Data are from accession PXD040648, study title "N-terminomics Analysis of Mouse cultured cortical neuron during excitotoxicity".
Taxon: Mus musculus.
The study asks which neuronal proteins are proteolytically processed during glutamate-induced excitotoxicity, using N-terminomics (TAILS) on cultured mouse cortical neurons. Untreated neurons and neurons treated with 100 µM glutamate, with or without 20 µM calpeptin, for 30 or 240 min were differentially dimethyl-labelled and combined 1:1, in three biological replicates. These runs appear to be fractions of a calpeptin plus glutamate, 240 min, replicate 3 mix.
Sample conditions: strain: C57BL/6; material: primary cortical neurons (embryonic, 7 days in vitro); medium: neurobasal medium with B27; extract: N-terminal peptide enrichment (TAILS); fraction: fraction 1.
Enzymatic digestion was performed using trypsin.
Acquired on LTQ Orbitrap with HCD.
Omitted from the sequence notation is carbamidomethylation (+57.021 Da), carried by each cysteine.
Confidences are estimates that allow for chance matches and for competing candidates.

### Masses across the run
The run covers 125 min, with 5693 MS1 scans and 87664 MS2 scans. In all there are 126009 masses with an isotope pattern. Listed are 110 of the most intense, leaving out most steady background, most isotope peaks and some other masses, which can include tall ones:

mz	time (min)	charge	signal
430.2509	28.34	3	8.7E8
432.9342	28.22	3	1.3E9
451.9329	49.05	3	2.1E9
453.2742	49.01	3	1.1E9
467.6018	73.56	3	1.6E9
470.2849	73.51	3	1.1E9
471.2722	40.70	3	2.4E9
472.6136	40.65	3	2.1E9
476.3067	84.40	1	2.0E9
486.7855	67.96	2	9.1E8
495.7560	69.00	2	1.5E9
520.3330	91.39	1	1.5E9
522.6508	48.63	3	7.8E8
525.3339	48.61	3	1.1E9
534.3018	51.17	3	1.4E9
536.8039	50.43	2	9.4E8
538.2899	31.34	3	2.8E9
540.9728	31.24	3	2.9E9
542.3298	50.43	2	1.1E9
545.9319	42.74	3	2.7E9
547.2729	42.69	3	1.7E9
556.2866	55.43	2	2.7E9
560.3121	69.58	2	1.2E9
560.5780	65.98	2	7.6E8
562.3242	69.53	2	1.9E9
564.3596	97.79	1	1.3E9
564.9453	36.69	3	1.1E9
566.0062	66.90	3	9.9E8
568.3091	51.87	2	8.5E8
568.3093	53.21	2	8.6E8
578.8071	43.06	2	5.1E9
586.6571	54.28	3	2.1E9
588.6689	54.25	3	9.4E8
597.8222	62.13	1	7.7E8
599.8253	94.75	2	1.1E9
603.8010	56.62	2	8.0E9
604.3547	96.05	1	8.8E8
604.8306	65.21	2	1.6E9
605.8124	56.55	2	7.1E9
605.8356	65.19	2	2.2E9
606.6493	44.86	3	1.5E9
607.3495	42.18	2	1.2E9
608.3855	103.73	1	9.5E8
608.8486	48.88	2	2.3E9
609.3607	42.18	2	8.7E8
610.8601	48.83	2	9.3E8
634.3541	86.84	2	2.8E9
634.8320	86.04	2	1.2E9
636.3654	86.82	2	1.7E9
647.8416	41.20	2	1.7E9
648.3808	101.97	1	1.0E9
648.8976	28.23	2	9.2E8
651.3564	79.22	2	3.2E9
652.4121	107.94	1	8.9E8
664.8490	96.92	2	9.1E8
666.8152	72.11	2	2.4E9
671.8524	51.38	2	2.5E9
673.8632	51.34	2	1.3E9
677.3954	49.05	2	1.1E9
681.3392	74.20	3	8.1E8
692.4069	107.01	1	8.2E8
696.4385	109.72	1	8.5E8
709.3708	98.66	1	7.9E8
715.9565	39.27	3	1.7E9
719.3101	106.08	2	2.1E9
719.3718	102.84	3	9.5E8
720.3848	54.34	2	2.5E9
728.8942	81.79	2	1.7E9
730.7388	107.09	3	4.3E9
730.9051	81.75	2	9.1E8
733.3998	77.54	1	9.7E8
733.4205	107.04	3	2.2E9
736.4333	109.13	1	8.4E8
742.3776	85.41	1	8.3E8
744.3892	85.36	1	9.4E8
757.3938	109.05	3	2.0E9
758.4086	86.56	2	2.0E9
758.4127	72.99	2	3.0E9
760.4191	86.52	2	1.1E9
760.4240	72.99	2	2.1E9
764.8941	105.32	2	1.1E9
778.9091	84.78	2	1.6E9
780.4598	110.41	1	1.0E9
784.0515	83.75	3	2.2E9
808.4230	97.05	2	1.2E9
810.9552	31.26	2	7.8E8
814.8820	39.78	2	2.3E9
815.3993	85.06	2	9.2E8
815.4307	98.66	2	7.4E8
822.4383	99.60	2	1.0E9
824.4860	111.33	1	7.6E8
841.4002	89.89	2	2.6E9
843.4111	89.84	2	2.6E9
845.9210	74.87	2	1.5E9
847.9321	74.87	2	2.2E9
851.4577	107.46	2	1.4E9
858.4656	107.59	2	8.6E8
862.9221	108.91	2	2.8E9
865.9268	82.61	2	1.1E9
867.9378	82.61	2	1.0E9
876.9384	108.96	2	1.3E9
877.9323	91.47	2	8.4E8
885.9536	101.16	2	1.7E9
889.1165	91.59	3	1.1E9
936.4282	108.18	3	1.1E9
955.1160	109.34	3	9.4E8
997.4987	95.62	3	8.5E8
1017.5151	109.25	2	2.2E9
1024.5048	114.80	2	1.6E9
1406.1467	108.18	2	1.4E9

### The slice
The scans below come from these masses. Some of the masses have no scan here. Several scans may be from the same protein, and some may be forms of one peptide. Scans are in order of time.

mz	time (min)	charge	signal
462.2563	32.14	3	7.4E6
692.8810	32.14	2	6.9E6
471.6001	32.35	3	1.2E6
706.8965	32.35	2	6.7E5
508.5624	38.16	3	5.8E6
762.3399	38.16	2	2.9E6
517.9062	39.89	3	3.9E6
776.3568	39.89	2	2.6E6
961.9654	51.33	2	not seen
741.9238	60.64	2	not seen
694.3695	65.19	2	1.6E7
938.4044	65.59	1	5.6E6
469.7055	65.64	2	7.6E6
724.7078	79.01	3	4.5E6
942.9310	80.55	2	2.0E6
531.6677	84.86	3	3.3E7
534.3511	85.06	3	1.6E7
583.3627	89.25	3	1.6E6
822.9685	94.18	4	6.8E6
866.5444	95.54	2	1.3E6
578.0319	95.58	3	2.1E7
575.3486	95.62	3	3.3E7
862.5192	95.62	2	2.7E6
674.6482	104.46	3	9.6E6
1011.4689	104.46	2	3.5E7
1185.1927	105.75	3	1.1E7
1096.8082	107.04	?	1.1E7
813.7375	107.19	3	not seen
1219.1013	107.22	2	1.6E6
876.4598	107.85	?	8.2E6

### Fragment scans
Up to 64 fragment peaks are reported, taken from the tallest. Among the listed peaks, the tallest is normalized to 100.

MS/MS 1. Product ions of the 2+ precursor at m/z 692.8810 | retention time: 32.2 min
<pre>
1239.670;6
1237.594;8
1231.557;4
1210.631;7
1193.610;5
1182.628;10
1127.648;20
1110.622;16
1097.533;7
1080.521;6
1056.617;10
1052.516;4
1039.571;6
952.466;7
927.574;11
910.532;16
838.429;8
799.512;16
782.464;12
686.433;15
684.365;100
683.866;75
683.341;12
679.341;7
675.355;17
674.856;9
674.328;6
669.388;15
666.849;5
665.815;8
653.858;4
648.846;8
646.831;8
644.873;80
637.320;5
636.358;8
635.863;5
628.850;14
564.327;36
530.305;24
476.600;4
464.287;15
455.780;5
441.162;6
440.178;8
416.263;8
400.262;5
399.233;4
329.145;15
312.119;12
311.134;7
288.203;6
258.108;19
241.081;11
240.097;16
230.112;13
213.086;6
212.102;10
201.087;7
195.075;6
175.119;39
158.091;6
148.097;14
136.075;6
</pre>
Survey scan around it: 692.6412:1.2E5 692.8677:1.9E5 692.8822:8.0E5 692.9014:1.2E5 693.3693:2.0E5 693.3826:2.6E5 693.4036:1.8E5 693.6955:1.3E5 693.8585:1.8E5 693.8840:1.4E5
Peak labels:
m/z 158.091: y1-NH3+
m/z 175.119: y1+
m/z 201.087: internal-EA
m/z 230.112: a2+
m/z 240.097: b2-H2O+
m/z 241.081: b2-NH3+
m/z 258.108: b2+
m/z 288.203: y2+
m/z 311.134: b3-H2O+
m/z 312.119: b3-NH3+
m/z 329.145: b3+
m/z 399.233: y3-NH3+
m/z 400.262: y6++
m/z 416.263: y3+
m/z 440.178: b4-H2O+
m/z 441.162: b4-NH3+
m/z 455.780: y7-NH3++
m/z 464.287: y7++
m/z 530.305: y4+
m/z 564.327: y9++
m/z 628.850: y10++
m/z 683.866: prec-H2O++
m/z 684.365: prec-NH3++
m/z 686.433: y5+
m/z 799.512: y6+
m/z 838.429: b7-NH3+
m/z 910.532: y7-NH3+
m/z 927.574: y7+
m/z 952.466: b8-NH3+
m/z 1056.617: y8+
m/z 1080.521: b9-NH3+
m/z 1110.622: y9-NH3+
m/z 1127.648: y9+
m/z 1193.610: b10-NH3+
m/z 1210.631: b10+
m/z 1239.670: y10-NH3+
Interpretation: QEAEQLK[+28.0313]NQIR
Confidence in the match: 90%
From: Guanine nucleotide-binding protein G(I)/G(S)/G(T) subunit beta-1 (Gnb1, P62874)

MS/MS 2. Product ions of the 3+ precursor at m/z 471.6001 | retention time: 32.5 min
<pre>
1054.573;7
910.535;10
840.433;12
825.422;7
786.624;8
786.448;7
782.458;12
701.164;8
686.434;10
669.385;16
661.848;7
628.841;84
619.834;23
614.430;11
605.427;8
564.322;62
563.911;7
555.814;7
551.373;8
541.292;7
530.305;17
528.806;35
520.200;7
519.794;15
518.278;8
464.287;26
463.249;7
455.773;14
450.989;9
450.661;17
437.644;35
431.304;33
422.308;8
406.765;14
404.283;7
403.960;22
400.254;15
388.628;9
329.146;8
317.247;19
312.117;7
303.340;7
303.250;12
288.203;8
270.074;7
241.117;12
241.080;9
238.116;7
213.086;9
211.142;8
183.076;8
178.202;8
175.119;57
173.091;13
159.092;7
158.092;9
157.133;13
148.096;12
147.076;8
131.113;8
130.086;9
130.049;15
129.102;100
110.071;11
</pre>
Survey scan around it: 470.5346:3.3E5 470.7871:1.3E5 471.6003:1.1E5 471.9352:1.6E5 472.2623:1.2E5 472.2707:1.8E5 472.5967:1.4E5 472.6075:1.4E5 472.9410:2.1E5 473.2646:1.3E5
Compared with scan 1, the neutral mass is about 28.03 Da heavier. The peaks in common include that scan's y1+, y2+, y4+, y5+, y6++, y7++, y9++ and y10++.
Peak labels:
m/z 129.102: a1+
m/z 158.092: y1-NH3+
m/z 175.119: y1+
m/z 288.203: y2+
m/z 400.254: y6++
m/z 455.773: y7-NH3++
m/z 464.287: y7++
m/z 519.794: y8-H2O++
m/z 528.806: y8++
m/z 530.305: y4+
m/z 555.814: y9-NH3++
m/z 564.322: y9++
m/z 619.834: b10++
m/z 628.841: y10++
m/z 669.385: y5-NH3+
m/z 686.434: y5+
m/z 910.535: y7-NH3+
Interpretation: [+28.0313]-QEAEQLK[+28.0313]NQIR
Confidence in the match: 90%
From: Guanine nucleotide-binding protein G(I)/G(S)/G(T) subunit beta-1 (Gnb1, P62874)

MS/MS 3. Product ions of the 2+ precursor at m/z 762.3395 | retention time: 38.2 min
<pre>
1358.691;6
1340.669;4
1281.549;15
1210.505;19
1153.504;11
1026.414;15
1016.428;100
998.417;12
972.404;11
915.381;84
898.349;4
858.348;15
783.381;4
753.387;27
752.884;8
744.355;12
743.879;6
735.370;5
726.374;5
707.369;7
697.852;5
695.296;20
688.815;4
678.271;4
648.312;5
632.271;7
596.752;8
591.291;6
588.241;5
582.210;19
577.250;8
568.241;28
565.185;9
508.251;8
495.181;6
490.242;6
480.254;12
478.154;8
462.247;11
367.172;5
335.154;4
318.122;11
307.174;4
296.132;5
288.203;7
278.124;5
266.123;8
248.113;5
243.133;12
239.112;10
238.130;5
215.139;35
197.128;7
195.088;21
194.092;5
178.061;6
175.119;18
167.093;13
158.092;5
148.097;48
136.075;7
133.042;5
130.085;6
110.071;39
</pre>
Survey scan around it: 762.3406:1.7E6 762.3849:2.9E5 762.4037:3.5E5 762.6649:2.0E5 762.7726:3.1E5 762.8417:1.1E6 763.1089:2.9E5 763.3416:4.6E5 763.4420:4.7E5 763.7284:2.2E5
Peak labels:
m/z 110.071: imm(H)
m/z 133.042: imm(C(cam))
m/z 136.075: imm(Y)
m/z 158.092: y1-NH3+
m/z 167.093: internal-GH-CO
m/z 175.119: y1+
m/z 195.088: internal-GH
m/z 215.139: a2+
m/z 239.112: internal-HT
m/z 243.133: b2+
m/z 266.123: internal-AGH
m/z 318.122: y2-NH3+
m/z 335.154: y2+
m/z 367.172: internal-AGHT
m/z 478.154: y3-NH3+
m/z 480.254: a5+
m/z 490.242: b5-H2O+
m/z 495.181: y3+
m/z 508.251: b5+
m/z 565.185: y4-NH3+
m/z 568.241: y9-H2O++
m/z 577.250: y9++
m/z 582.210: y4+
m/z 591.291: b6-H2O+
m/z 596.752: y10-H2O++
m/z 632.271: y11-H2O++
m/z 648.312: b7-H2O+
m/z 678.271: y5-NH3+
m/z 688.815: y12-H2O++
m/z 695.296: y5+
m/z 858.348: y6+
m/z 898.349: y7-NH3+
m/z 915.381: y7+
m/z 998.417: y8-H2O+
m/z 1016.428: y8+
m/z 1153.504: y9+
m/z 1210.505: y10+
m/z 1281.549: y11+
Interpretation: ELAGHTGYLSCCR
Confidence in the match: 99%
From: Guanine nucleotide-binding protein G(I)/G(S)/G(T) subunit beta-1 (Gnb1, P62874)

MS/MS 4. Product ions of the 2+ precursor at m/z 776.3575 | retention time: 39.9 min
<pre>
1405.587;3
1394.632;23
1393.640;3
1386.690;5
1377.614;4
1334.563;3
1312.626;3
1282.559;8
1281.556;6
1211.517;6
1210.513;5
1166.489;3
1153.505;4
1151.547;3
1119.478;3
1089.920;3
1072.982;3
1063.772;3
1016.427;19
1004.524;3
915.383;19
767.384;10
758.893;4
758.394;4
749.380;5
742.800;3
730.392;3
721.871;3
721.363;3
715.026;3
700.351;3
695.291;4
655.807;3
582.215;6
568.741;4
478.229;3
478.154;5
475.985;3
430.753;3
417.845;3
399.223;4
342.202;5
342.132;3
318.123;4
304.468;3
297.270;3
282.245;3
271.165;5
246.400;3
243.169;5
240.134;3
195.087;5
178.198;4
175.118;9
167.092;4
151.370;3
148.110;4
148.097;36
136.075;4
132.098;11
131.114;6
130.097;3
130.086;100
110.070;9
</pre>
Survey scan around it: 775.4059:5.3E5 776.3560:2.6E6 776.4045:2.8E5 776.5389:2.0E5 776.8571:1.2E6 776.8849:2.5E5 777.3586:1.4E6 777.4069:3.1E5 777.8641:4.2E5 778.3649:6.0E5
Relative to scan 3, the neutral mass is about 28.04 Da heavier. Recurring here: scan 3's y1+, y4+, y5+, y7+, y8+, y9+, y10+ and y11+. Shifted by that mass: that scan's b2+ to 271.165.
Peak labels:
m/z 110.070: imm(H)
m/z 130.086: a1+
m/z 136.075: imm(Y)
m/z 167.092: internal-GH-CO
m/z 175.118: y1+
m/z 195.087: internal-GH
m/z 243.169: a2+
m/z 271.165: b2+
m/z 318.123: y2-NH3+
m/z 342.202: b3+
m/z 399.223: b4+
m/z 478.154: y3-NH3+
m/z 568.741: y9-NH3++
m/z 582.215: y4+
m/z 695.291: y5+
m/z 915.383: y7+
m/z 1016.427: y8+
m/z 1153.505: y9+
m/z 1210.513: y10+
m/z 1211.517: y10+ isotope
m/z 1281.556: y11+
m/z 1282.559: y11+ isotope
m/z 1377.614: b12+
m/z 1394.632: y12+
Interpretation: [+28.0313]-ELAGHTGYLSCCR
Confidence in the match: 90%
From: Guanine nucleotide-binding protein G(I)/G(S)/G(T) subunit beta-1 (Gnb1, P62874)

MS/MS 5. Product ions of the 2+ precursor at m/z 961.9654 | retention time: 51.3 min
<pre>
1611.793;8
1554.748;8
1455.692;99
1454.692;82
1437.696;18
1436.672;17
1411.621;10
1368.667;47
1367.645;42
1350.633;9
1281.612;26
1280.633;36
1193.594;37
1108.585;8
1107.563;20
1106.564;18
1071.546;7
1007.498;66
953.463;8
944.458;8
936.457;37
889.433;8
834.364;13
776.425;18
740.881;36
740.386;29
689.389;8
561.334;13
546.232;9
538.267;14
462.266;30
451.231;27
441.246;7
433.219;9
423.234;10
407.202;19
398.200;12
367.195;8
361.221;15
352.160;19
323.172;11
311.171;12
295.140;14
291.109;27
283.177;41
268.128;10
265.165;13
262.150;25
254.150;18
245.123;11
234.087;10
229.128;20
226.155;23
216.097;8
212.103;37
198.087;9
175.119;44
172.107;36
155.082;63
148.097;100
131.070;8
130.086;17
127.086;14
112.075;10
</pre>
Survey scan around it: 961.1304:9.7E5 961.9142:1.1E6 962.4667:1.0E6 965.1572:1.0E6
Peak labels:
m/z 127.086: internal-GP-CO
m/z 155.082: internal-GP
m/z 175.119: y1+
m/z 198.087: b3-H2O+
m/z 212.103: internal-GPG
m/z 216.097: b3+
m/z 245.123: y2-NH3+
m/z 254.150: internal-PGV
m/z 262.150: y2+
m/z 295.140: b4-H2O+
m/z 311.171: internal-GPGV
m/z 352.160: b5-H2O+
m/z 361.221: y3+
m/z 451.231: b6-H2O+
m/z 462.266: y4+
m/z 538.267: b7-H2O+
m/z 561.334: y5+
m/z 689.389: y6+
m/z 776.425: y7+
m/z 936.457: y8+
m/z 953.463: prec-NH3++
m/z 1007.498: y9+
m/z 1106.564: y10+
m/z 1107.563: y10+ isotope
m/z 1193.594: y11+
m/z 1280.633: y12+
m/z 1350.633: y13-NH3+
m/z 1367.645: y13+
m/z 1436.672: y14-H2O+
m/z 1454.692: y14+
m/z 1455.692: y14+ isotope
Interpretation: GTGPGVSSSSVACSQVTVSR
Confidence in the match: 99%
From: NOP protein chaperone 1 (Nopchap1, Q9CX66)

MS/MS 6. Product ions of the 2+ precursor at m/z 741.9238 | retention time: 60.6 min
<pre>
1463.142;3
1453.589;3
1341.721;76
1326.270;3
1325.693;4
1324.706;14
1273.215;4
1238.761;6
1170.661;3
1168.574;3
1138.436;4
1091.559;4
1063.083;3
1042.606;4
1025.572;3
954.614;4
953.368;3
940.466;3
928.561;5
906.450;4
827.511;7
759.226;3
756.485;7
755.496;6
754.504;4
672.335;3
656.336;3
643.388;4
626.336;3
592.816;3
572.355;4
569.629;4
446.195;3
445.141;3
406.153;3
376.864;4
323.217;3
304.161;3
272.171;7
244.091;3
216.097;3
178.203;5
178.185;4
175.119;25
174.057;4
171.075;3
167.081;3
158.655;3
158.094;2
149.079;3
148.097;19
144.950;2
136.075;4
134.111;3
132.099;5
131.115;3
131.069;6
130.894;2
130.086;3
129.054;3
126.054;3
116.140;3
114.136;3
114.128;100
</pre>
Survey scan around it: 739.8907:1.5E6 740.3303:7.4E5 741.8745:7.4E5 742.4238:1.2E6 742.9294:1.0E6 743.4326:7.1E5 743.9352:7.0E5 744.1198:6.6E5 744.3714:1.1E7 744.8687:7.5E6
Peak labels:
m/z 114.128: a1+
m/z 158.094: y1-NH3+
m/z 175.119: y1+
m/z 216.097: internal-NT
m/z 572.355: y5+
m/z 643.388: y6+
m/z 656.336: b6+
m/z 756.485: y7+
m/z 827.511: y8+
m/z 928.561: y9+
m/z 1025.572: y10-NH3+
m/z 1042.606: y10+
m/z 1170.661: y11+
m/z 1324.706: y13-NH3+
m/z 1341.721: y13+
Interpretation: [+28.0313]-LGNQNTALAVQAVR
Confidence in the match: 90%
From: Arf-GAP with GTPase, ANK repeat and PH domain-containing protein 3 (Agap3, Q8VHH5)

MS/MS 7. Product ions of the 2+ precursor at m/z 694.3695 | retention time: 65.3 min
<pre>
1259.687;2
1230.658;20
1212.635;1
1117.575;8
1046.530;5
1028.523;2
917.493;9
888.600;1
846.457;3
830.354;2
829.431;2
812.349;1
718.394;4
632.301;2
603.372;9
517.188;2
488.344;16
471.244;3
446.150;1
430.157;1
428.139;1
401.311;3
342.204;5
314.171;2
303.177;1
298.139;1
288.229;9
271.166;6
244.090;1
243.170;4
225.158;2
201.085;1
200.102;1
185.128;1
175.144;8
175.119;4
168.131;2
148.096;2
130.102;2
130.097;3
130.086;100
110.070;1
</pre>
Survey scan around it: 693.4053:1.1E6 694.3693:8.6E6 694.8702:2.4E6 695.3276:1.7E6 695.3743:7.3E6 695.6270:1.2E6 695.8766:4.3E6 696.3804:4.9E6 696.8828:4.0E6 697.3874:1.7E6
Peak labels:
m/z 130.086: a1+
m/z 175.144: y1+
m/z 185.128: internal-LA
m/z 200.102: internal-AQ
m/z 201.085: internal-AE
m/z 243.170: a2+
m/z 271.166: b2+
m/z 288.229: y2+
m/z 314.171: internal-LAE
m/z 342.204: b3+
m/z 401.311: y3+
m/z 430.157: internal-AQDD
m/z 446.150: internal-QDDS
m/z 471.244: b4+
m/z 488.344: y4+
m/z 603.372: y5+
m/z 718.394: y6+
m/z 829.431: y7-NH3+
m/z 846.457: y7+
m/z 917.493: y8+
m/z 1028.523: y9-H2O+
m/z 1046.530: y9+
m/z 1117.575: y10+
m/z 1230.658: y11+
Interpretation: [+28.0313]-ELAEAQDDSILK[+28.0313]
Confidence in the match: 90%
From: ATP synthase F(0) complex subunit e, mitochondrial (Atp5me, Q06185)

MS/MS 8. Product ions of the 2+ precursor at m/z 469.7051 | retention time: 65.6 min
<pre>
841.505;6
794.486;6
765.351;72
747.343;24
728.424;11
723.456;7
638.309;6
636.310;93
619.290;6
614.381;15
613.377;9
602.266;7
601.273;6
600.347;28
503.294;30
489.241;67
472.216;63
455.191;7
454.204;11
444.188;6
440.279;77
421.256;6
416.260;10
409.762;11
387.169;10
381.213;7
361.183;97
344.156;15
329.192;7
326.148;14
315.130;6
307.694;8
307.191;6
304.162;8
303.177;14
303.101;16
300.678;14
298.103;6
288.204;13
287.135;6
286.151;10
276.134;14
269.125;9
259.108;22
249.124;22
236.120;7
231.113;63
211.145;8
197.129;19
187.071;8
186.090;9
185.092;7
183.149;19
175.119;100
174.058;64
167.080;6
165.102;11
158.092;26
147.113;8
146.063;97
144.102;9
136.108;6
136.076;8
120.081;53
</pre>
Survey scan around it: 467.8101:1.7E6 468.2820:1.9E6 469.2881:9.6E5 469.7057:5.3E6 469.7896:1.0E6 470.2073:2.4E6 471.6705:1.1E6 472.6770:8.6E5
Peak labels:
m/z 120.081: imm(F)
m/z 146.063: a1+
m/z 158.092: y1-NH3+
m/z 174.058: b1+
m/z 175.119: y1+
m/z 187.071: internal-GE
m/z 236.120: y4-H2O++
m/z 276.134: internal-FQ
m/z 286.151: y2-H2O+
m/z 287.135: y2-NH3+
m/z 303.101: b2+
m/z 304.162: y2+
m/z 315.130: internal-QGE
m/z 344.156: y3-NH3+
m/z 361.183: y3+
m/z 472.216: y4-NH3+
m/z 489.241: y4+
m/z 619.290: y5-NH3+
m/z 636.310: y5+
m/z 747.343: y6-H2O+
m/z 765.351: y6+
Interpretation: [+42.0106]-MEFQGER
Confidence in the match: 99%
From: NOP protein chaperone 1 (Nopchap1, Q9CX66)

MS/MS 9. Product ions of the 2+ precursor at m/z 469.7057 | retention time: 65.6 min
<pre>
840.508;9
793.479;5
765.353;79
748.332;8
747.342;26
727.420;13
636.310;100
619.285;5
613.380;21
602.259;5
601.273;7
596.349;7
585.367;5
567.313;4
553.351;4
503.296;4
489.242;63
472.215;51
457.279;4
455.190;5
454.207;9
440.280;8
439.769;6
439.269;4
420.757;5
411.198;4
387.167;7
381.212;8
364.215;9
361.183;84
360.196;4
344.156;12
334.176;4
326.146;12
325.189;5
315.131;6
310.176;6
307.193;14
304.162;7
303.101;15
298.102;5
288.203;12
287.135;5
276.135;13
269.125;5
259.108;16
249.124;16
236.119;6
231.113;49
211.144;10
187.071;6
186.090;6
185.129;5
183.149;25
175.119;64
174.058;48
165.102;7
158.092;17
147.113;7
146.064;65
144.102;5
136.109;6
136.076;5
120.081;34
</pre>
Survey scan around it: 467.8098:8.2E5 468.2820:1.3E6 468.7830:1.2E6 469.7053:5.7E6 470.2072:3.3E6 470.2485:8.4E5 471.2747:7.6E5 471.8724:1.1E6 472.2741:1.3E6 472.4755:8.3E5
The same precursor as scan 8 and at about the same time. The peaks in common include that scan's b1+, b2+, y1+, y2+, y3+, y4+, y5+ and y6+.
Peak labels:
m/z 120.081: imm(F)
m/z 146.064: a1+
m/z 158.092: y1-NH3+
m/z 174.058: b1+
m/z 175.119: y1+
m/z 187.071: internal-GE
m/z 236.119: y4-H2O++
m/z 276.135: internal-FQ
m/z 287.135: y2-NH3+
m/z 303.101: b2+
m/z 304.162: y2+
m/z 315.131: internal-QGE
m/z 344.156: y3-NH3+
m/z 361.183: y3+
m/z 472.215: y4-NH3+
m/z 489.242: y4+
m/z 619.285: y5-NH3+
m/z 636.310: y5+
m/z 747.342: y6-H2O+
m/z 748.332: y6-NH3+
m/z 765.353: y6+
Interpretation: [+42.0106]-MEFQGER
Confidence in the match: 99%
From: NOP protein chaperone 1 (Nopchap1, Q9CX66)

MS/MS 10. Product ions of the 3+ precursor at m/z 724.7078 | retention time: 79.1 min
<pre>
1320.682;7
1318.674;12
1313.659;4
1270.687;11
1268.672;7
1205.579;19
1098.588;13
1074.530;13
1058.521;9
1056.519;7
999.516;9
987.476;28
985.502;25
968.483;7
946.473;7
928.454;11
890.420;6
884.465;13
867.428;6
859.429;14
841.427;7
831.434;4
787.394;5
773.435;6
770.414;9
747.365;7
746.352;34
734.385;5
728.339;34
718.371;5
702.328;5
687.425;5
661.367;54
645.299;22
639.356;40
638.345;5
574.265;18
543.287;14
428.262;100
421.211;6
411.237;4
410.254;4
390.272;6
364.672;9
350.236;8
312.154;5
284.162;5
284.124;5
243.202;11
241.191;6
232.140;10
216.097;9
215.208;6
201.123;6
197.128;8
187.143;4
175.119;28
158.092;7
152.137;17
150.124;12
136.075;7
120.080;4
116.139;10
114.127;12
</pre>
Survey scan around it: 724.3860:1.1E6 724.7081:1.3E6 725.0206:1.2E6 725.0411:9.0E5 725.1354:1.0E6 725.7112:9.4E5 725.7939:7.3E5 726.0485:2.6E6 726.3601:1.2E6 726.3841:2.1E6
Peak labels:
m/z 158.092: y1-NH3+
m/z 175.119: y1+
m/z 197.128: internal-PV
m/z 201.123: internal-LS
m/z 216.097: internal-SQ
m/z 232.140: y2+
m/z 312.154: internal-DPV
m/z 364.672: b7-H2O++
m/z 410.254: y4-H2O+
m/z 411.237: y4-NH3+
m/z 421.211: b8-H2O++
m/z 428.262: y4+
m/z 543.287: y5+
m/z 574.265: b5+
m/z 639.356: y6-NH3+
m/z 645.299: b6+
m/z 728.339: b7-H2O+
m/z 746.352: b7+
m/z 770.414: y7+
m/z 831.434: a8+
m/z 841.427: b8-H2O+
m/z 859.429: b8+
m/z 867.428: y8-NH3+
m/z 884.465: y8+
m/z 928.454: b9-H2O+
m/z 946.473: b9+
m/z 968.483: y9-NH3+
m/z 985.502: y9+
m/z 999.516: b19++
m/z 1056.519: b10-H2O+
m/z 1074.530: b10+
m/z 1098.588: y10+
m/z 1313.659: y12+
Interpretation: K[+28.0313]ACADATLSQITNNIDPVGR
Confidence in the match: 80%
Alternative assignments: [+28.0313]-KACADATLSQITNNIDPVGR (5%); other (15%)
From: Guanine nucleotide-binding protein G(I)/G(S)/G(T) subunit beta-1 (Gnb1, P62874)

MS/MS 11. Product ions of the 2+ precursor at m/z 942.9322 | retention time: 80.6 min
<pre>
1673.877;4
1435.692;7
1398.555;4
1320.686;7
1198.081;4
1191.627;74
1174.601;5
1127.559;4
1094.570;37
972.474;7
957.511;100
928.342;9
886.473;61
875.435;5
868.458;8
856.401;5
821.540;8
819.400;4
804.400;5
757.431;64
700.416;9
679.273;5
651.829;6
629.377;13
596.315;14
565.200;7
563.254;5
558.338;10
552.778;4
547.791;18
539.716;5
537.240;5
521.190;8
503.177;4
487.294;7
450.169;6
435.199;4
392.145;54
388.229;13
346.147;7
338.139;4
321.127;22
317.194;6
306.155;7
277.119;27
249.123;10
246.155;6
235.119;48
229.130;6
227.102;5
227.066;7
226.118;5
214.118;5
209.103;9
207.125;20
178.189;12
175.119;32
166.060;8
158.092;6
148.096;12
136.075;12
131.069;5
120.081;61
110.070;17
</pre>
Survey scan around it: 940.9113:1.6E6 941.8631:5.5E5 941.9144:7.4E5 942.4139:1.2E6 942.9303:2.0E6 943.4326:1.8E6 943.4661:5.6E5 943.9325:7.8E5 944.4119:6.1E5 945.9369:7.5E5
Peak labels:
m/z 110.070: imm(H)
m/z 120.081: imm(F)
m/z 158.092: y1-NH3+
m/z 175.119: y1+
m/z 207.125: internal-PH-CO
m/z 209.103: internal-HA
m/z 214.118: internal-AAA
m/z 227.102: internal-EP
m/z 229.130: y2-NH3+
m/z 235.119: internal-PH
m/z 246.155: y2+
m/z 249.123: internal-FE-CO
m/z 277.119: internal-FE
m/z 306.155: internal-PHA
m/z 317.194: y3+
m/z 321.127: b2+
m/z 388.229: y4+
m/z 392.145: internal-FED
m/z 435.199: internal-EPHA
m/z 450.169: b3+
m/z 487.294: y5+
m/z 521.190: internal-FEDE
m/z 547.791: y12++
m/z 558.338: y6+
m/z 563.254: internal-PHAEGA
m/z 565.200: b4+
m/z 596.315: y13++
m/z 629.377: y7+
m/z 651.829: y14-H2O++
m/z 700.416: y8+
m/z 757.431: y9+
m/z 856.401: y17++
m/z 868.458: y10-H2O+
m/z 886.473: y10+
m/z 928.342: b7+
m/z 957.511: y11+
m/z 1094.570: y12+
m/z 1174.601: y13-NH3+
m/z 1191.627: y13+
m/z 1320.686: y14+
m/z 1398.555: b13+
m/z 1435.692: y15+
Interpretation: [+42.0106]-MFEDEPHAEGAAAVAAAR
Confidence in the match: 99%
From: Retinoblastoma-like protein 1 (Rbl1, Q64701)

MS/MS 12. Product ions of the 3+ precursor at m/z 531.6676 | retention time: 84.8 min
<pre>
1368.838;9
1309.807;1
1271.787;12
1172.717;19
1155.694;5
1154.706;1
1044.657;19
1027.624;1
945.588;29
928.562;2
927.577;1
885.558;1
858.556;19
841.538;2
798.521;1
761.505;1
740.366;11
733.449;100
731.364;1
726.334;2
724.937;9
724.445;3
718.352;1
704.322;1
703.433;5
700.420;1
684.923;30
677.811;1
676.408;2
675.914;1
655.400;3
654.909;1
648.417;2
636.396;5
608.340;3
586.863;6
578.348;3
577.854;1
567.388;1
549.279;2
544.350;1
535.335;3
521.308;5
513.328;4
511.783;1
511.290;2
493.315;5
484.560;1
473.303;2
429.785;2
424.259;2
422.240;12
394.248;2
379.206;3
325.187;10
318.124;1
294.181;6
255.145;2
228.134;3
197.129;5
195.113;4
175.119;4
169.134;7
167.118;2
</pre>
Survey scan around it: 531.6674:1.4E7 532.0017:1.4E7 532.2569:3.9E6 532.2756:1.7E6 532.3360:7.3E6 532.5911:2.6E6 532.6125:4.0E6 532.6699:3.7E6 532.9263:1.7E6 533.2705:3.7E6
Peak labels:
m/z 167.118: internal-PP-CO
m/z 169.134: internal-PV-CO
m/z 175.119: y1+
m/z 195.113: internal-PP
m/z 197.129: internal-PV
m/z 228.134: internal-VQ
m/z 294.181: internal-PPV
m/z 325.187: internal-PVQ
m/z 379.206: y3+
m/z 422.240: internal-PPVQ
m/z 424.259: internal-PVQV
m/z 429.785: y7++
m/z 473.303: y8++
m/z 511.290: internal-PVQVS
m/z 521.308: internal-PPVQV
m/z 535.335: y4+
m/z 577.854: y10-H2O++
m/z 578.348: y10-NH3++
m/z 586.863: y10++
m/z 608.340: internal-PPVQVS
m/z 636.396: y11++
m/z 675.914: y12-H2O++
m/z 676.408: y12-NH3++
m/z 684.923: y12++
m/z 724.445: y13-H2O++
m/z 724.937: y13-NH3++
m/z 733.449: y13++
m/z 761.505: y6+
m/z 841.538: y7-NH3+
m/z 858.556: y7+
m/z 1027.624: y9-NH3+
m/z 1044.657: y9+
m/z 1154.706: y10-H2O+
m/z 1155.694: y10-NH3+
m/z 1172.717: y10+
m/z 1271.787: y11+
m/z 1368.838: y12+
Interpretation: [+28.0313]-VPPVQVSPLIK[+28.0313]FGR
Confidence in the match: 90%
From: ATP synthase F(0) complex subunit e, mitochondrial (Atp5me, Q06185)

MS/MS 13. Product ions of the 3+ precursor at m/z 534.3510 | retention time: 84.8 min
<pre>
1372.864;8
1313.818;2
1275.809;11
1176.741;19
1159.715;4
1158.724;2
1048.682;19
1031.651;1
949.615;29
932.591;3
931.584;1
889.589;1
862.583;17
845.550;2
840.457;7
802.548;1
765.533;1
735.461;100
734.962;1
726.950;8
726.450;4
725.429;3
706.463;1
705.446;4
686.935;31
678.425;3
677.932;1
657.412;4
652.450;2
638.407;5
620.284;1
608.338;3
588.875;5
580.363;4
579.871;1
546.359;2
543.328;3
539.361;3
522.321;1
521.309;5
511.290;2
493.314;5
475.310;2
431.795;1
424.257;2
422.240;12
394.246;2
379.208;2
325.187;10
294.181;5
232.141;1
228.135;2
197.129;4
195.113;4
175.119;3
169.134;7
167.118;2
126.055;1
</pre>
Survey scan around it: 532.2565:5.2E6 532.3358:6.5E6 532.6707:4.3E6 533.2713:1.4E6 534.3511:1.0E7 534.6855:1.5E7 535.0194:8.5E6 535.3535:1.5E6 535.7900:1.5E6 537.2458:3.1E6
Peak labels:
m/z 167.118: internal-PP-CO
m/z 169.134: internal-PV-CO
m/z 175.119: y1+
m/z 195.113: internal-PP
m/z 197.129: internal-PV
m/z 228.135: internal-VQ
m/z 232.141: y2+
m/z 294.181: internal-PPV
m/z 325.187: internal-PVQ
m/z 379.208: y3+
m/z 422.240: internal-PPVQ
m/z 424.257: internal-PVQV
m/z 431.795: y7++
m/z 475.310: y8++
m/z 511.290: internal-PVQVS
m/z 521.309: internal-PPVQV
m/z 539.361: y4+
m/z 579.871: y10-H2O++
m/z 580.363: y10-NH3++
m/z 588.875: y10++
m/z 608.338: internal-PPVQVS
m/z 638.407: y11++
m/z 652.450: y5+
m/z 677.932: y12-H2O++
m/z 678.425: y12-NH3++
m/z 686.935: y12++
m/z 726.450: y13-H2O++
m/z 726.950: y13-NH3++
m/z 735.461: y13++
m/z 765.533: y6+
m/z 845.550: y7-NH3+
m/z 862.583: y7+
m/z 931.584: b9-H2O+
m/z 1031.651: y9-NH3+
m/z 1048.682: y9+
m/z 1158.724: y10-H2O+
m/z 1159.715: y10-NH3+
m/z 1176.741: y10+
m/z 1275.809: y11+
m/z 1372.864: y12+
Interpretation: [+32.0564]-VPPVQVSPLIK[+32.0564]FGR
Confidence in the match: 90%
From: ATP synthase F(0) complex subunit e, mitochondrial (Atp5me, Q06185)

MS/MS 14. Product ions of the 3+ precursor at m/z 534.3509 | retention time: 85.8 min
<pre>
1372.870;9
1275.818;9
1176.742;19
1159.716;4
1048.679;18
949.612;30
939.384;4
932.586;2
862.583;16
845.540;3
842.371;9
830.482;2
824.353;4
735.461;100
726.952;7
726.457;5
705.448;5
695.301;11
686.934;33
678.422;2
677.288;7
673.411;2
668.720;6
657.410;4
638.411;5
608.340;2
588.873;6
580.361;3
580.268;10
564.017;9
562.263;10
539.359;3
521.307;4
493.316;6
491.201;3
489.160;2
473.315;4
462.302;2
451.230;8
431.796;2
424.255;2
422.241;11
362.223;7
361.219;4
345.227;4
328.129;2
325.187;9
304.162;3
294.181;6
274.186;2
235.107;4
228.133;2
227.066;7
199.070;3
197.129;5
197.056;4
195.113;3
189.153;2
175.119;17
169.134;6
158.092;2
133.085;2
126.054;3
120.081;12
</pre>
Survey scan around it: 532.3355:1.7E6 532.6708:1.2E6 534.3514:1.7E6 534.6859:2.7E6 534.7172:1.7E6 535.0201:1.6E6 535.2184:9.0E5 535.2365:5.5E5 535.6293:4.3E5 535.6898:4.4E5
Same precursor as scan 13. Shared peaks include scan 13's y9+, y10+, y10++, y11+, y11++, y12+, y12++ and y13++.
Peak labels:
m/z 120.081: imm(F)
m/z 158.092: y1-NH3+
m/z 169.134: internal-PV-CO
m/z 175.119: y1+
m/z 195.113: internal-PP
m/z 197.129: internal-PV
m/z 228.133: internal-VQ
m/z 294.181: internal-PPV
m/z 325.187: internal-PVQ
m/z 422.241: internal-PPVQ
m/z 424.255: internal-PVQV
m/z 431.796: y7++
m/z 521.307: internal-PPVQV
m/z 539.359: y4+
m/z 580.361: y10-NH3++
m/z 588.873: y10++
m/z 608.340: internal-PPVQVS
m/z 638.411: y11++
m/z 678.422: y12-NH3++
m/z 686.934: y12++
m/z 705.448: b13-NH3++
m/z 726.457: y13-H2O++
m/z 726.952: y13-NH3++
m/z 735.461: y13++
m/z 845.540: y7-NH3+
m/z 862.583: y7+
m/z 932.586: b9-NH3+
m/z 949.612: b9+
m/z 1048.679: y9+
m/z 1159.716: y10-NH3+
m/z 1176.742: y10+
m/z 1275.818: y11+
m/z 1372.870: y12+
Interpretation: [+32.0564]-VPPVQVSPLIK[+32.0564]FGR
Confidence in the match: 90%
From: ATP synthase F(0) complex subunit e, mitochondrial (Atp5me, Q06185)

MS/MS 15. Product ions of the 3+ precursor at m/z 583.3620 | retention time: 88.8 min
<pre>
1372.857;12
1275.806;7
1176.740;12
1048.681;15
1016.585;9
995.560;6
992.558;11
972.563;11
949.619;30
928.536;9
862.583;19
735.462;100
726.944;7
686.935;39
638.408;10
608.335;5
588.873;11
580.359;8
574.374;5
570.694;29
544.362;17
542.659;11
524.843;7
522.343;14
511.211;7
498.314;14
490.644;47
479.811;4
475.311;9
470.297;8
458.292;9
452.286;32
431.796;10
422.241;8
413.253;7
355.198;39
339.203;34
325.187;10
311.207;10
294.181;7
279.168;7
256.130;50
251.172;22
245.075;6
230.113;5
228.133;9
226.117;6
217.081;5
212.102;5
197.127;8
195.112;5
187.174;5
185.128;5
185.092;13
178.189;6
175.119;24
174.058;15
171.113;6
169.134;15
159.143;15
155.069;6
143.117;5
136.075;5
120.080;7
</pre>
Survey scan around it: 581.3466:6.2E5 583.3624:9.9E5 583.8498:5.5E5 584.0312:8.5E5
Relative to scan 13, this peptide measures about 147.03 Da heavier. The peaks in common include that scan's y9+, y10+, y10++, y11+, y11++, y12+, y12++ and y13++.
Peak labels:
m/z 120.080: imm(F)
m/z 169.134: internal-VP-CO
m/z 175.119: y1+
m/z 185.092: internal-SP
m/z 195.112: internal-PP
m/z 197.127: internal-VP
m/z 228.133: internal-VQ
m/z 251.172: a2+
m/z 279.168: b2+
m/z 294.181: internal-VPP
m/z 325.187: internal-PVQ
m/z 422.241: internal-PPVQ
m/z 431.796: y7++
m/z 458.292: y12+++
m/z 475.311: y8++
m/z 490.644: y13+++
m/z 524.843: y9++
m/z 580.359: y10-NH3++
m/z 588.873: y10++
m/z 638.408: y11++
m/z 686.935: y12++
m/z 726.944: y13-NH3++
m/z 735.462: y13++
m/z 862.583: y7+
m/z 949.619: y8+
m/z 1048.681: y9+
m/z 1176.740: y10+
m/z 1275.806: y11+
m/z 1372.857: y12+
Interpretation: [+32.0564]-M[+15.9949]VPPVQVSPLIK[+32.0564]FGR
Confidence in the match: 90%
From: ATP synthase F(0) complex subunit e, mitochondrial (Atp5me, Q06185)

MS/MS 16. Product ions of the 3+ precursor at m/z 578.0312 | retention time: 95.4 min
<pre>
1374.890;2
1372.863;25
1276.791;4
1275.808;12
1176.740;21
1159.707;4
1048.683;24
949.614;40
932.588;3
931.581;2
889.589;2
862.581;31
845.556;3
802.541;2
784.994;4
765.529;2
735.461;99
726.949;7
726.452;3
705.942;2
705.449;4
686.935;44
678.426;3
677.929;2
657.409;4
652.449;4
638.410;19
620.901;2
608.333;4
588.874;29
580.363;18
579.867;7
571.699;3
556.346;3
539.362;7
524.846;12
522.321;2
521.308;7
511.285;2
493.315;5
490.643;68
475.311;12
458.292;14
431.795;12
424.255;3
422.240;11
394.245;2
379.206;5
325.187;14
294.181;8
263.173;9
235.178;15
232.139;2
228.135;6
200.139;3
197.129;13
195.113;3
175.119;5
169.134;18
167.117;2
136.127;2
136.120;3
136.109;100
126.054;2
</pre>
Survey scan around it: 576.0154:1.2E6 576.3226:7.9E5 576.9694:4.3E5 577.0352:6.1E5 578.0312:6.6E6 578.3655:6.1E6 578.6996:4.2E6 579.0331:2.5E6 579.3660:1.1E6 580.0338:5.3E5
Compared with scan 15, the neutral mass is about 15.99 Da lighter. Recurring here: that scan's y10++, y11+, y11++, y12+, y12++, y12+++, y13++ and y13+++. Shifted by that mass: that scan's b2+ to 263.173.
Peak labels:
m/z 136.109: a1+
m/z 167.117: internal-PP-CO
m/z 169.134: internal-VP-CO
m/z 175.119: y1+
m/z 195.113: internal-PP
m/z 197.129: internal-VP
m/z 200.139: internal-VQ-CO
m/z 228.135: internal-VQ
m/z 232.139: y2+
m/z 235.178: a2+
m/z 263.173: b2+
m/z 294.181: internal-VPP
m/z 325.187: internal-PVQ
m/z 379.206: y3+
m/z 422.240: internal-PPVQ
m/z 424.255: internal-PVQV
m/z 431.795: y7++
m/z 458.292: y12+++
m/z 475.311: y8++
m/z 490.643: y13+++
m/z 511.285: internal-PVQVS
m/z 521.308: internal-PPVQV
m/z 524.846: y9++
m/z 539.362: y4+
m/z 556.346: b5+
m/z 579.867: y10-H2O++
m/z 580.363: y10-NH3++
m/z 588.874: y10++
m/z 638.410: y11++
m/z 652.449: y5+
m/z 677.929: y12-H2O++
m/z 678.426: y12-NH3++
m/z 686.935: y12++
m/z 726.452: y13-H2O++
m/z 726.949: y13-NH3++
m/z 735.461: y13++
m/z 765.529: y6+
m/z 784.994: y14++
m/z 845.556: y7-NH3+
m/z 862.581: y7+
m/z 932.588: y8-NH3+
m/z 949.614: y8+
m/z 1048.683: y9+
m/z 1159.707: y10-NH3+
m/z 1176.740: y10+
m/z 1275.808: y11+
m/z 1372.863: y12+
Interpretation: [+32.0564]-MVPPVQVSPLIK[+32.0564]FGR
Confidence in the match: 90%
From: ATP synthase F(0) complex subunit e, mitochondrial (Atp5me, Q06185)

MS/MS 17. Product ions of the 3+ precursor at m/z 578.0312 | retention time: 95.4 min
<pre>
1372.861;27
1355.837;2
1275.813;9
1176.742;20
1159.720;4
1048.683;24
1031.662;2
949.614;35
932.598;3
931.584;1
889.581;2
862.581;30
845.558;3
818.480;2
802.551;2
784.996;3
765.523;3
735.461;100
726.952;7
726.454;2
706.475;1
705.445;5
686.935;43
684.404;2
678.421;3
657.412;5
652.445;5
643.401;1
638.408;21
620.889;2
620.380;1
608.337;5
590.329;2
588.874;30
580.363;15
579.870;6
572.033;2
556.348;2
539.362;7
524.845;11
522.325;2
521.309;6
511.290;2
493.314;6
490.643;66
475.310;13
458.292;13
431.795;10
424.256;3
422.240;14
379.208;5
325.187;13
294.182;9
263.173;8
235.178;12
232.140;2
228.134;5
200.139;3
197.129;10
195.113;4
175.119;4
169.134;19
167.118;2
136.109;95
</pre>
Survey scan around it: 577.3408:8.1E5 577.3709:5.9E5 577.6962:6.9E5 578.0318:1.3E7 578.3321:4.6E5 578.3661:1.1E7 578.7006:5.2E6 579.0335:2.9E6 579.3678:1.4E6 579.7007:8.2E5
The same precursor as scan 16 and at about the same time. Shared peaks include scan 16's y11+, y11++, y12+, y12++, y12+++, y13++, y13+++ and y14++.
Peak labels:
m/z 136.109: a1+
m/z 167.118: internal-PP-CO
m/z 169.134: internal-VP-CO
m/z 175.119: y1+
m/z 195.113: internal-PP
m/z 197.129: internal-VP
m/z 200.139: internal-VQ-CO
m/z 228.134: internal-VQ
m/z 232.140: y2+
m/z 235.178: a2+
m/z 263.173: b2+
m/z 294.182: internal-VPP
m/z 325.187: internal-PVQ
m/z 379.208: y3+
m/z 422.240: internal-PPVQ
m/z 424.256: internal-PVQV
m/z 431.795: y7++
m/z 458.292: y12+++
m/z 475.310: y8++
m/z 490.643: y13+++
m/z 511.290: internal-PVQVS
m/z 521.309: internal-PPVQV
m/z 524.845: y9++
m/z 539.362: y4+
m/z 556.348: b5+
m/z 572.033: prec-H2O+++
m/z 579.870: y10-H2O++
m/z 580.363: y10-NH3++
m/z 588.874: y10++
m/z 608.337: internal-PPVQVS
m/z 638.408: y11++
m/z 652.445: y5+
m/z 678.421: y12-NH3++
m/z 684.404: b6+
m/z 686.935: y12++
m/z 726.454: y13-H2O++
m/z 726.952: y13-NH3++
m/z 735.461: y13++
m/z 765.523: y6+
m/z 784.996: y14++
m/z 845.558: y7-NH3+
m/z 862.581: y7+
m/z 949.614: y8+
m/z 1031.662: y9-NH3+
m/z 1048.683: y9+
m/z 1159.720: y10-NH3+
m/z 1176.742: y10+
m/z 1275.813: y11+
m/z 1355.837: y12-NH3+
m/z 1372.861: y12+
Interpretation: [+32.0564]-MVPPVQVSPLIK[+32.0564]FGR
Confidence in the match: 90%
From: ATP synthase F(0) complex subunit e, mitochondrial (Atp5me, Q06185)

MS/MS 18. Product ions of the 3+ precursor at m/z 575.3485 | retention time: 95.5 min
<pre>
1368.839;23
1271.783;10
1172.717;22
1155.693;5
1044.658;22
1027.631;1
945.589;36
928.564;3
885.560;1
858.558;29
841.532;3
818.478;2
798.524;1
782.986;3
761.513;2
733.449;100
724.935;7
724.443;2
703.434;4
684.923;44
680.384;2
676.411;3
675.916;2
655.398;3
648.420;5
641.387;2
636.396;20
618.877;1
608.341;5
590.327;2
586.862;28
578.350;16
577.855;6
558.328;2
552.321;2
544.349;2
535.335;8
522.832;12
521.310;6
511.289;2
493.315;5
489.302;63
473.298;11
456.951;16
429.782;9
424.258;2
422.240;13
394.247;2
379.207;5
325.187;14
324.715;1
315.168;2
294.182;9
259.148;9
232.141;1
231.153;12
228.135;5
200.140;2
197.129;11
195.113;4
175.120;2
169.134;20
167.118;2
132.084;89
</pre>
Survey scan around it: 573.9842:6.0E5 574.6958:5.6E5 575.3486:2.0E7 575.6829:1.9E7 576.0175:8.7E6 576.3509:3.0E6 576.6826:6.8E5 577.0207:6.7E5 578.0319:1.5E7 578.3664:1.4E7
Compared with scan 12, the neutral mass is about 131.04 Da heavier. The peaks in common include scan 12's y9+, y10+, y10++, y11+, y11++, y12+, y12++ and y13++.
Peak labels:
m/z 132.084: a1+
m/z 167.118: internal-PP-CO
m/z 169.134: internal-VP-CO
m/z 175.120: y1+
m/z 195.113: internal-PP
m/z 197.129: internal-VP
m/z 200.140: internal-VQ-CO
m/z 228.135: internal-VQ
m/z 231.153: a2+
m/z 232.141: y2+
m/z 259.148: b2+
m/z 294.182: internal-VPP
m/z 315.168: internal-QVS
m/z 324.715: y5++
m/z 325.187: internal-PVQ
m/z 379.207: y3+
m/z 422.240: internal-PPVQ
m/z 424.258: internal-PVQV
m/z 429.782: y7++
m/z 456.951: y12+++
m/z 473.298: y8++
m/z 489.302: y13+++
m/z 511.289: internal-PVQVS
m/z 521.310: internal-PPVQV
m/z 522.832: y9++
m/z 535.335: y4+
m/z 552.321: b5+
m/z 577.855: y10-H2O++
m/z 578.350: y10-NH3++
m/z 586.862: y10++
m/z 608.341: internal-PPVQVS
m/z 636.396: y11++
m/z 648.420: y5+
m/z 675.916: y12-H2O++
m/z 676.411: y12-NH3++
m/z 680.384: b6+
m/z 684.923: y12++
m/z 724.443: y13-H2O++
m/z 724.935: y13-NH3++
m/z 733.449: y13++
m/z 782.986: y14++
m/z 841.532: y7-NH3+
m/z 858.558: y7+
m/z 928.564: y8-NH3+
m/z 945.589: y8+
m/z 1027.631: y9-NH3+
m/z 1044.658: y9+
m/z 1155.693: y10-NH3+
m/z 1172.717: y10+
m/z 1271.783: y11+
m/z 1368.839: y12+
Interpretation: [+28.0313]-MVPPVQVSPLIK[+28.0313]FGR
Confidence in the match: 90%
From: ATP synthase F(0) complex subunit e, mitochondrial (Atp5me, Q06185)

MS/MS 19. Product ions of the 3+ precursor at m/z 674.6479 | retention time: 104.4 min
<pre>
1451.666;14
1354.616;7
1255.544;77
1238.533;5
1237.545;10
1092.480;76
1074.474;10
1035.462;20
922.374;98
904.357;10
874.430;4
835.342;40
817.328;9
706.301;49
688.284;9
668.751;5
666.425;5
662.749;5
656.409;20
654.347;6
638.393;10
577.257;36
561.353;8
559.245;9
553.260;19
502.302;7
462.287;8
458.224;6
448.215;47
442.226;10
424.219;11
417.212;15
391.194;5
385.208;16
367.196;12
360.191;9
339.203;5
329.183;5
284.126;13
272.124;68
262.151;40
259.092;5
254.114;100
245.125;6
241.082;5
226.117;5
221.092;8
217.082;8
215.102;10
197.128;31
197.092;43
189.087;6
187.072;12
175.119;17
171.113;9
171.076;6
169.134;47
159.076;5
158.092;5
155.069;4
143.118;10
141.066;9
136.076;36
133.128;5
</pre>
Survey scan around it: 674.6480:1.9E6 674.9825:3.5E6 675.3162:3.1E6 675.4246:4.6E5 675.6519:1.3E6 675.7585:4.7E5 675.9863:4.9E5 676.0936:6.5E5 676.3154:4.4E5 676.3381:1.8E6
Peak labels:
m/z 136.076: imm(Y)
m/z 141.066: internal-TG-H2O
m/z 143.118: internal-GL-CO
m/z 158.092: y1-NH3+
m/z 159.076: internal-TG
m/z 169.134: internal-PV-CO
m/z 171.113: internal-GL
m/z 175.119: y1+
m/z 187.072: internal-GE
m/z 189.087: internal-SE-CO
m/z 197.092: b2-H2O+
m/z 197.128: internal-PV
m/z 215.102: b2+
m/z 217.082: internal-SE
m/z 221.092: internal-YG
m/z 241.082: internal-EE-H2O
m/z 245.125: y2-NH3+
m/z 254.114: b3-H2O+
m/z 259.092: internal-EE
m/z 262.151: y2+
m/z 272.124: b3+
m/z 284.126: internal-GEP
m/z 329.183: internal-TGLG
m/z 360.191: internal-PVY
m/z 367.196: b4-H2O+
m/z 385.208: b4+
m/z 391.194: y3+
m/z 417.212: internal-PVYG
m/z 424.219: b5-H2O+
m/z 442.226: b5+
m/z 448.215: y4+
m/z 553.260: b6-H2O+
m/z 559.245: y5-H2O+
m/z 577.257: y5+
m/z 688.284: y6-H2O+
m/z 706.301: y6+
m/z 817.328: y7-H2O+
m/z 835.342: y7+
m/z 904.357: y8-H2O+
m/z 922.374: y8+
m/z 1035.462: y9+
m/z 1074.474: y10-H2O+
m/z 1092.480: y10+
m/z 1255.544: y11+
m/z 1354.616: y12+
m/z 1451.666: y13+
Interpretation: [+42.0106]-ATGLGEPVYGLSEEEGESR
Confidence in the match: 99%
From: E3 ubiquitin-protein ligase NEDD4-like (Nedd4l, A0A494BAG2)

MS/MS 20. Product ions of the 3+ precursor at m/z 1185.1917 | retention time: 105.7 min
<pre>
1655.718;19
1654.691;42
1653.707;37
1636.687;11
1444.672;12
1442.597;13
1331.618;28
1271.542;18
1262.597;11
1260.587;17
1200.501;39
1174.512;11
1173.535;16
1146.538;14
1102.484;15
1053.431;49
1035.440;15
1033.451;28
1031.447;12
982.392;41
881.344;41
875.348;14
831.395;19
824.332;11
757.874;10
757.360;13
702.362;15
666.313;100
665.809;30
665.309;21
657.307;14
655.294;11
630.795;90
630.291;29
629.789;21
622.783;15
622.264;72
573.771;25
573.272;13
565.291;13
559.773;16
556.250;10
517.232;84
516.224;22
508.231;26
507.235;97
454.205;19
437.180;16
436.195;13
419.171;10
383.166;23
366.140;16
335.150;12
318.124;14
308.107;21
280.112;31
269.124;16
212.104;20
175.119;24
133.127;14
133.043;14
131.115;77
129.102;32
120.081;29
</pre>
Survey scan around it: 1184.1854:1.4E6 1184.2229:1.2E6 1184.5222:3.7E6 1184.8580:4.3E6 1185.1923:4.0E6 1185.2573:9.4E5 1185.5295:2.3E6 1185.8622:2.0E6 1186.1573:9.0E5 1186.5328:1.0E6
Peak labels:
m/z 120.081: imm(F)
m/z 133.043: imm(C(cam))
m/z 133.127: a1+
m/z 175.119: y1+
m/z 269.124: internal-PNG
m/z 318.124: y2-NH3+
m/z 335.150: y2+
m/z 383.166: internal-PNGN
m/z 419.171: y3-NH3+
m/z 436.195: y3+
m/z 454.205: internal-PNGNA
m/z 507.235: y4+
m/z 622.264: y5+
m/z 824.332: y7+
m/z 881.344: y8+
m/z 982.392: y9+
m/z 1053.431: y10+
m/z 1200.501: y11+
m/z 1262.597: b11+
m/z 1271.542: y12+
m/z 1442.597: y14+
m/z 1636.687: y16-NH3+
m/z 1653.707: y16+
Interpretation: [+32.0564]-QTFTGHESDINAICFFPNGNAFATGSDDATCR
Confidence in the match: 40%
Alternative assignments: other (60%)
From: Guanine nucleotide-binding protein G(I)/G(S)/G(T) subunit beta-1 (Gnb1, P62874), if the peptide is right

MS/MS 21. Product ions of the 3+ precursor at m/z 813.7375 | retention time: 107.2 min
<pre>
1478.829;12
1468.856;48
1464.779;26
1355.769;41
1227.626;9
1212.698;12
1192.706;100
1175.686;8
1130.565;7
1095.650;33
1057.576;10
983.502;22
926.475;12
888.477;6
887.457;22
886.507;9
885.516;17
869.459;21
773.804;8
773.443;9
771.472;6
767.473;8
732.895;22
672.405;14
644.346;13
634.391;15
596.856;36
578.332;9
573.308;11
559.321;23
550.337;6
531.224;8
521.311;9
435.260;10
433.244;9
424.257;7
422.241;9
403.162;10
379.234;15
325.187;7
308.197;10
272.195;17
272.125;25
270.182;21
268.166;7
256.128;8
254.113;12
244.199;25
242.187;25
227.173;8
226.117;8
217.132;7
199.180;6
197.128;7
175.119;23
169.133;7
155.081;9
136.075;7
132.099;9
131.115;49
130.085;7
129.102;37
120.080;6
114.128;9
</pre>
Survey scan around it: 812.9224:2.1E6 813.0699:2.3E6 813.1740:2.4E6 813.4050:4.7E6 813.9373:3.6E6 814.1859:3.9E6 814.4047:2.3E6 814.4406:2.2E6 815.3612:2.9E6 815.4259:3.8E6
Peak labels:
m/z 120.080: imm(F)
m/z 175.119: y1+
m/z 573.308: y5+
m/z 644.346: y6+
m/z 869.459: y8+
m/z 926.475: y9+
m/z 983.502: y10+
m/z 1130.565: y11+
m/z 1227.626: y12+
Interpretation: [+28.0313]-STPPLAPTGM[+15.9949]ASGPFGGPQAQQAAR
Confidence in the match: 40%
Alternative assignments: other (60%)
From: Mediator of RNA polymerase II transcription subunit 30 (Med30, Q9CQI9), if the peptide is right

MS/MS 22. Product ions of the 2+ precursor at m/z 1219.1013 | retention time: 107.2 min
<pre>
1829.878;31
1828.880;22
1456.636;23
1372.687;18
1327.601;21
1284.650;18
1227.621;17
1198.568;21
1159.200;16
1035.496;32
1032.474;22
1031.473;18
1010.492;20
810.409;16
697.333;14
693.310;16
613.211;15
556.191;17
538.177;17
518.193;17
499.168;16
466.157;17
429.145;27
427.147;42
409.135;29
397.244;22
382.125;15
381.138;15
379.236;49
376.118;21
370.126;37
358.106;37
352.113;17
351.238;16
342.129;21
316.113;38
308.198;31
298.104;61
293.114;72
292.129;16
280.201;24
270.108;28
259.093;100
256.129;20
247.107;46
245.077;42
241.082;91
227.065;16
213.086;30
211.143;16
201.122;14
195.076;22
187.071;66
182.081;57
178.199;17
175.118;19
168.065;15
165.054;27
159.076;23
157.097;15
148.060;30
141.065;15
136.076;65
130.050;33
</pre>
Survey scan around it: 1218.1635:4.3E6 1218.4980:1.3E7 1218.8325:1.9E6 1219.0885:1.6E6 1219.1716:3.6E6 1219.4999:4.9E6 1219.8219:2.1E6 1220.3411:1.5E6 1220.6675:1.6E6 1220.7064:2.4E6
Peak labels:
m/z 130.050: b1+
m/z 175.118: y1+
m/z 213.086: b2-H2O+
m/z 1227.621: y12+
m/z 1284.650: y13+
m/z 1828.880: y19+
m/z 1829.878: y19+ isotope
Interpretation: [+42.0106]-STPPLAPTGMASGPFGGPQAQQAAR
Confidence in the match: 60%
Alternative assignments: EDHRAMFWICLLCRLGFGR (10%); other (30%)
From: Mediator of RNA polymerase II transcription subunit 30 (Med30, Q9CQI9), if the peptide is right

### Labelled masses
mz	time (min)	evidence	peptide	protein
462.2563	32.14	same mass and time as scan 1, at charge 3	QEAEQLK[+28.0313]NQIR	Gnb1
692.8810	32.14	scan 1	QEAEQLK[+28.0313]NQIR	Gnb1
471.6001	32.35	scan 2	[+28.0313]-QEAEQLK[+28.0313]NQIR	Gnb1
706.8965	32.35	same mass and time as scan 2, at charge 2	[+28.0313]-QEAEQLK[+28.0313]NQIR	Gnb1
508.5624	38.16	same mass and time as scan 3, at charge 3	ELAGHTGYLSCCR	Gnb1
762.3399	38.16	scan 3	ELAGHTGYLSCCR	Gnb1
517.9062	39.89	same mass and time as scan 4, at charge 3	[+28.0313]-ELAGHTGYLSCCR	Gnb1
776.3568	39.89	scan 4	[+28.0313]-ELAGHTGYLSCCR	Gnb1
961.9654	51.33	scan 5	GTGPGVSSSSVACSQVTVSR	Nopchap1
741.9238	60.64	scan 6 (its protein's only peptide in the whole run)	[+28.0313]-LGNQNTALAVQAVR	Agap3 (rests on one peptide)
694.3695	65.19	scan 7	[+28.0313]-ELAEAQDDSILK[+28.0313]	Atp5me
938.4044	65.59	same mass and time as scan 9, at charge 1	[+42.0106]-MEFQGER	Nopchap1
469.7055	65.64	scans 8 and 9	[+42.0106]-MEFQGER	Nopchap1
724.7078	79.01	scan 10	K[+28.0313]ACADATLSQITNNIDPVGR (site uncertain)	Gnb1
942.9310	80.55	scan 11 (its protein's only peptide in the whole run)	[+42.0106]-MFEDEPHAEGAAAVAAAR	Rbl1 (rests on one peptide)
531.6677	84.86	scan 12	[+28.0313]-VPPVQVSPLIK[+28.0313]FGR	Atp5me
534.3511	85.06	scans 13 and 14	[+32.0564]-VPPVQVSPLIK[+32.0564]FGR	Atp5me
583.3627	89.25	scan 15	[+32.0564]-M[+15.9949]VPPVQVSPLIK[+32.0564]FGR	Atp5me
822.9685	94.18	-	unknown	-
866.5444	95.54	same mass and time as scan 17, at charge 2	[+32.0564]-MVPPVQVSPLIK[+32.0564]FGR	Atp5me
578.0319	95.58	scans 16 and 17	[+32.0564]-MVPPVQVSPLIK[+32.0564]FGR	Atp5me
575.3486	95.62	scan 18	[+28.0313]-MVPPVQVSPLIK[+28.0313]FGR	Atp5me
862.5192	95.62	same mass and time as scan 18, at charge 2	[+28.0313]-MVPPVQVSPLIK[+28.0313]FGR	Atp5me
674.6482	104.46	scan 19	[+42.0106]-ATGLGEPVYGLSEEEGESR	Nedd4l
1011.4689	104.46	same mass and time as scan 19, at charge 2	[+42.0106]-ATGLGEPVYGLSEEEGESR	Nedd4l
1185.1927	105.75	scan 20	[+32.0564]-QTFTGHESDINAICFFPNGNAFATGSDDATCR (only a guess)	Gnb1, if the peptide is right
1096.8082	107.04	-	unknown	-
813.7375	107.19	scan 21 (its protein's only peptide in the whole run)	[+28.0313]-STPPLAPTGM[+15.9949]ASGPFGGPQAQQAAR (only a guess)	Med30, if the peptide is right (rests on one peptide)
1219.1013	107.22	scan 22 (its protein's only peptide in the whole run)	[+42.0106]-STPPLAPTGMASGPFGGPQAQQAAR (uncertain)	Med30, if the peptide is right (rests on one peptide)
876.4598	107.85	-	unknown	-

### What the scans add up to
- Scans 1, 2, 3, 4 and 10: 3 peptides of Guanine nucleotide-binding protein G(I)/G(S)/G(T) subunit beta-1 (Gnb1, P62874). These scans cover residues 9-19, 23-42 and 138-150 of its 340 residues. Scan 20 may belong here too.
- Scans 5, 8 and 9: 2 peptides of NOP protein chaperone 1 (Nopchap1, Q9CX66). These scans cover residues 1-27 of its 185 residues.
- Scans 7, 12, 13, 14, 15, 16, 17 and 18: 3 peptides of ATP synthase F(0) complex subunit e, mitochondrial (Atp5me, Q06185). These scans cover residues 1-15 and 60-71 of its 71 residues.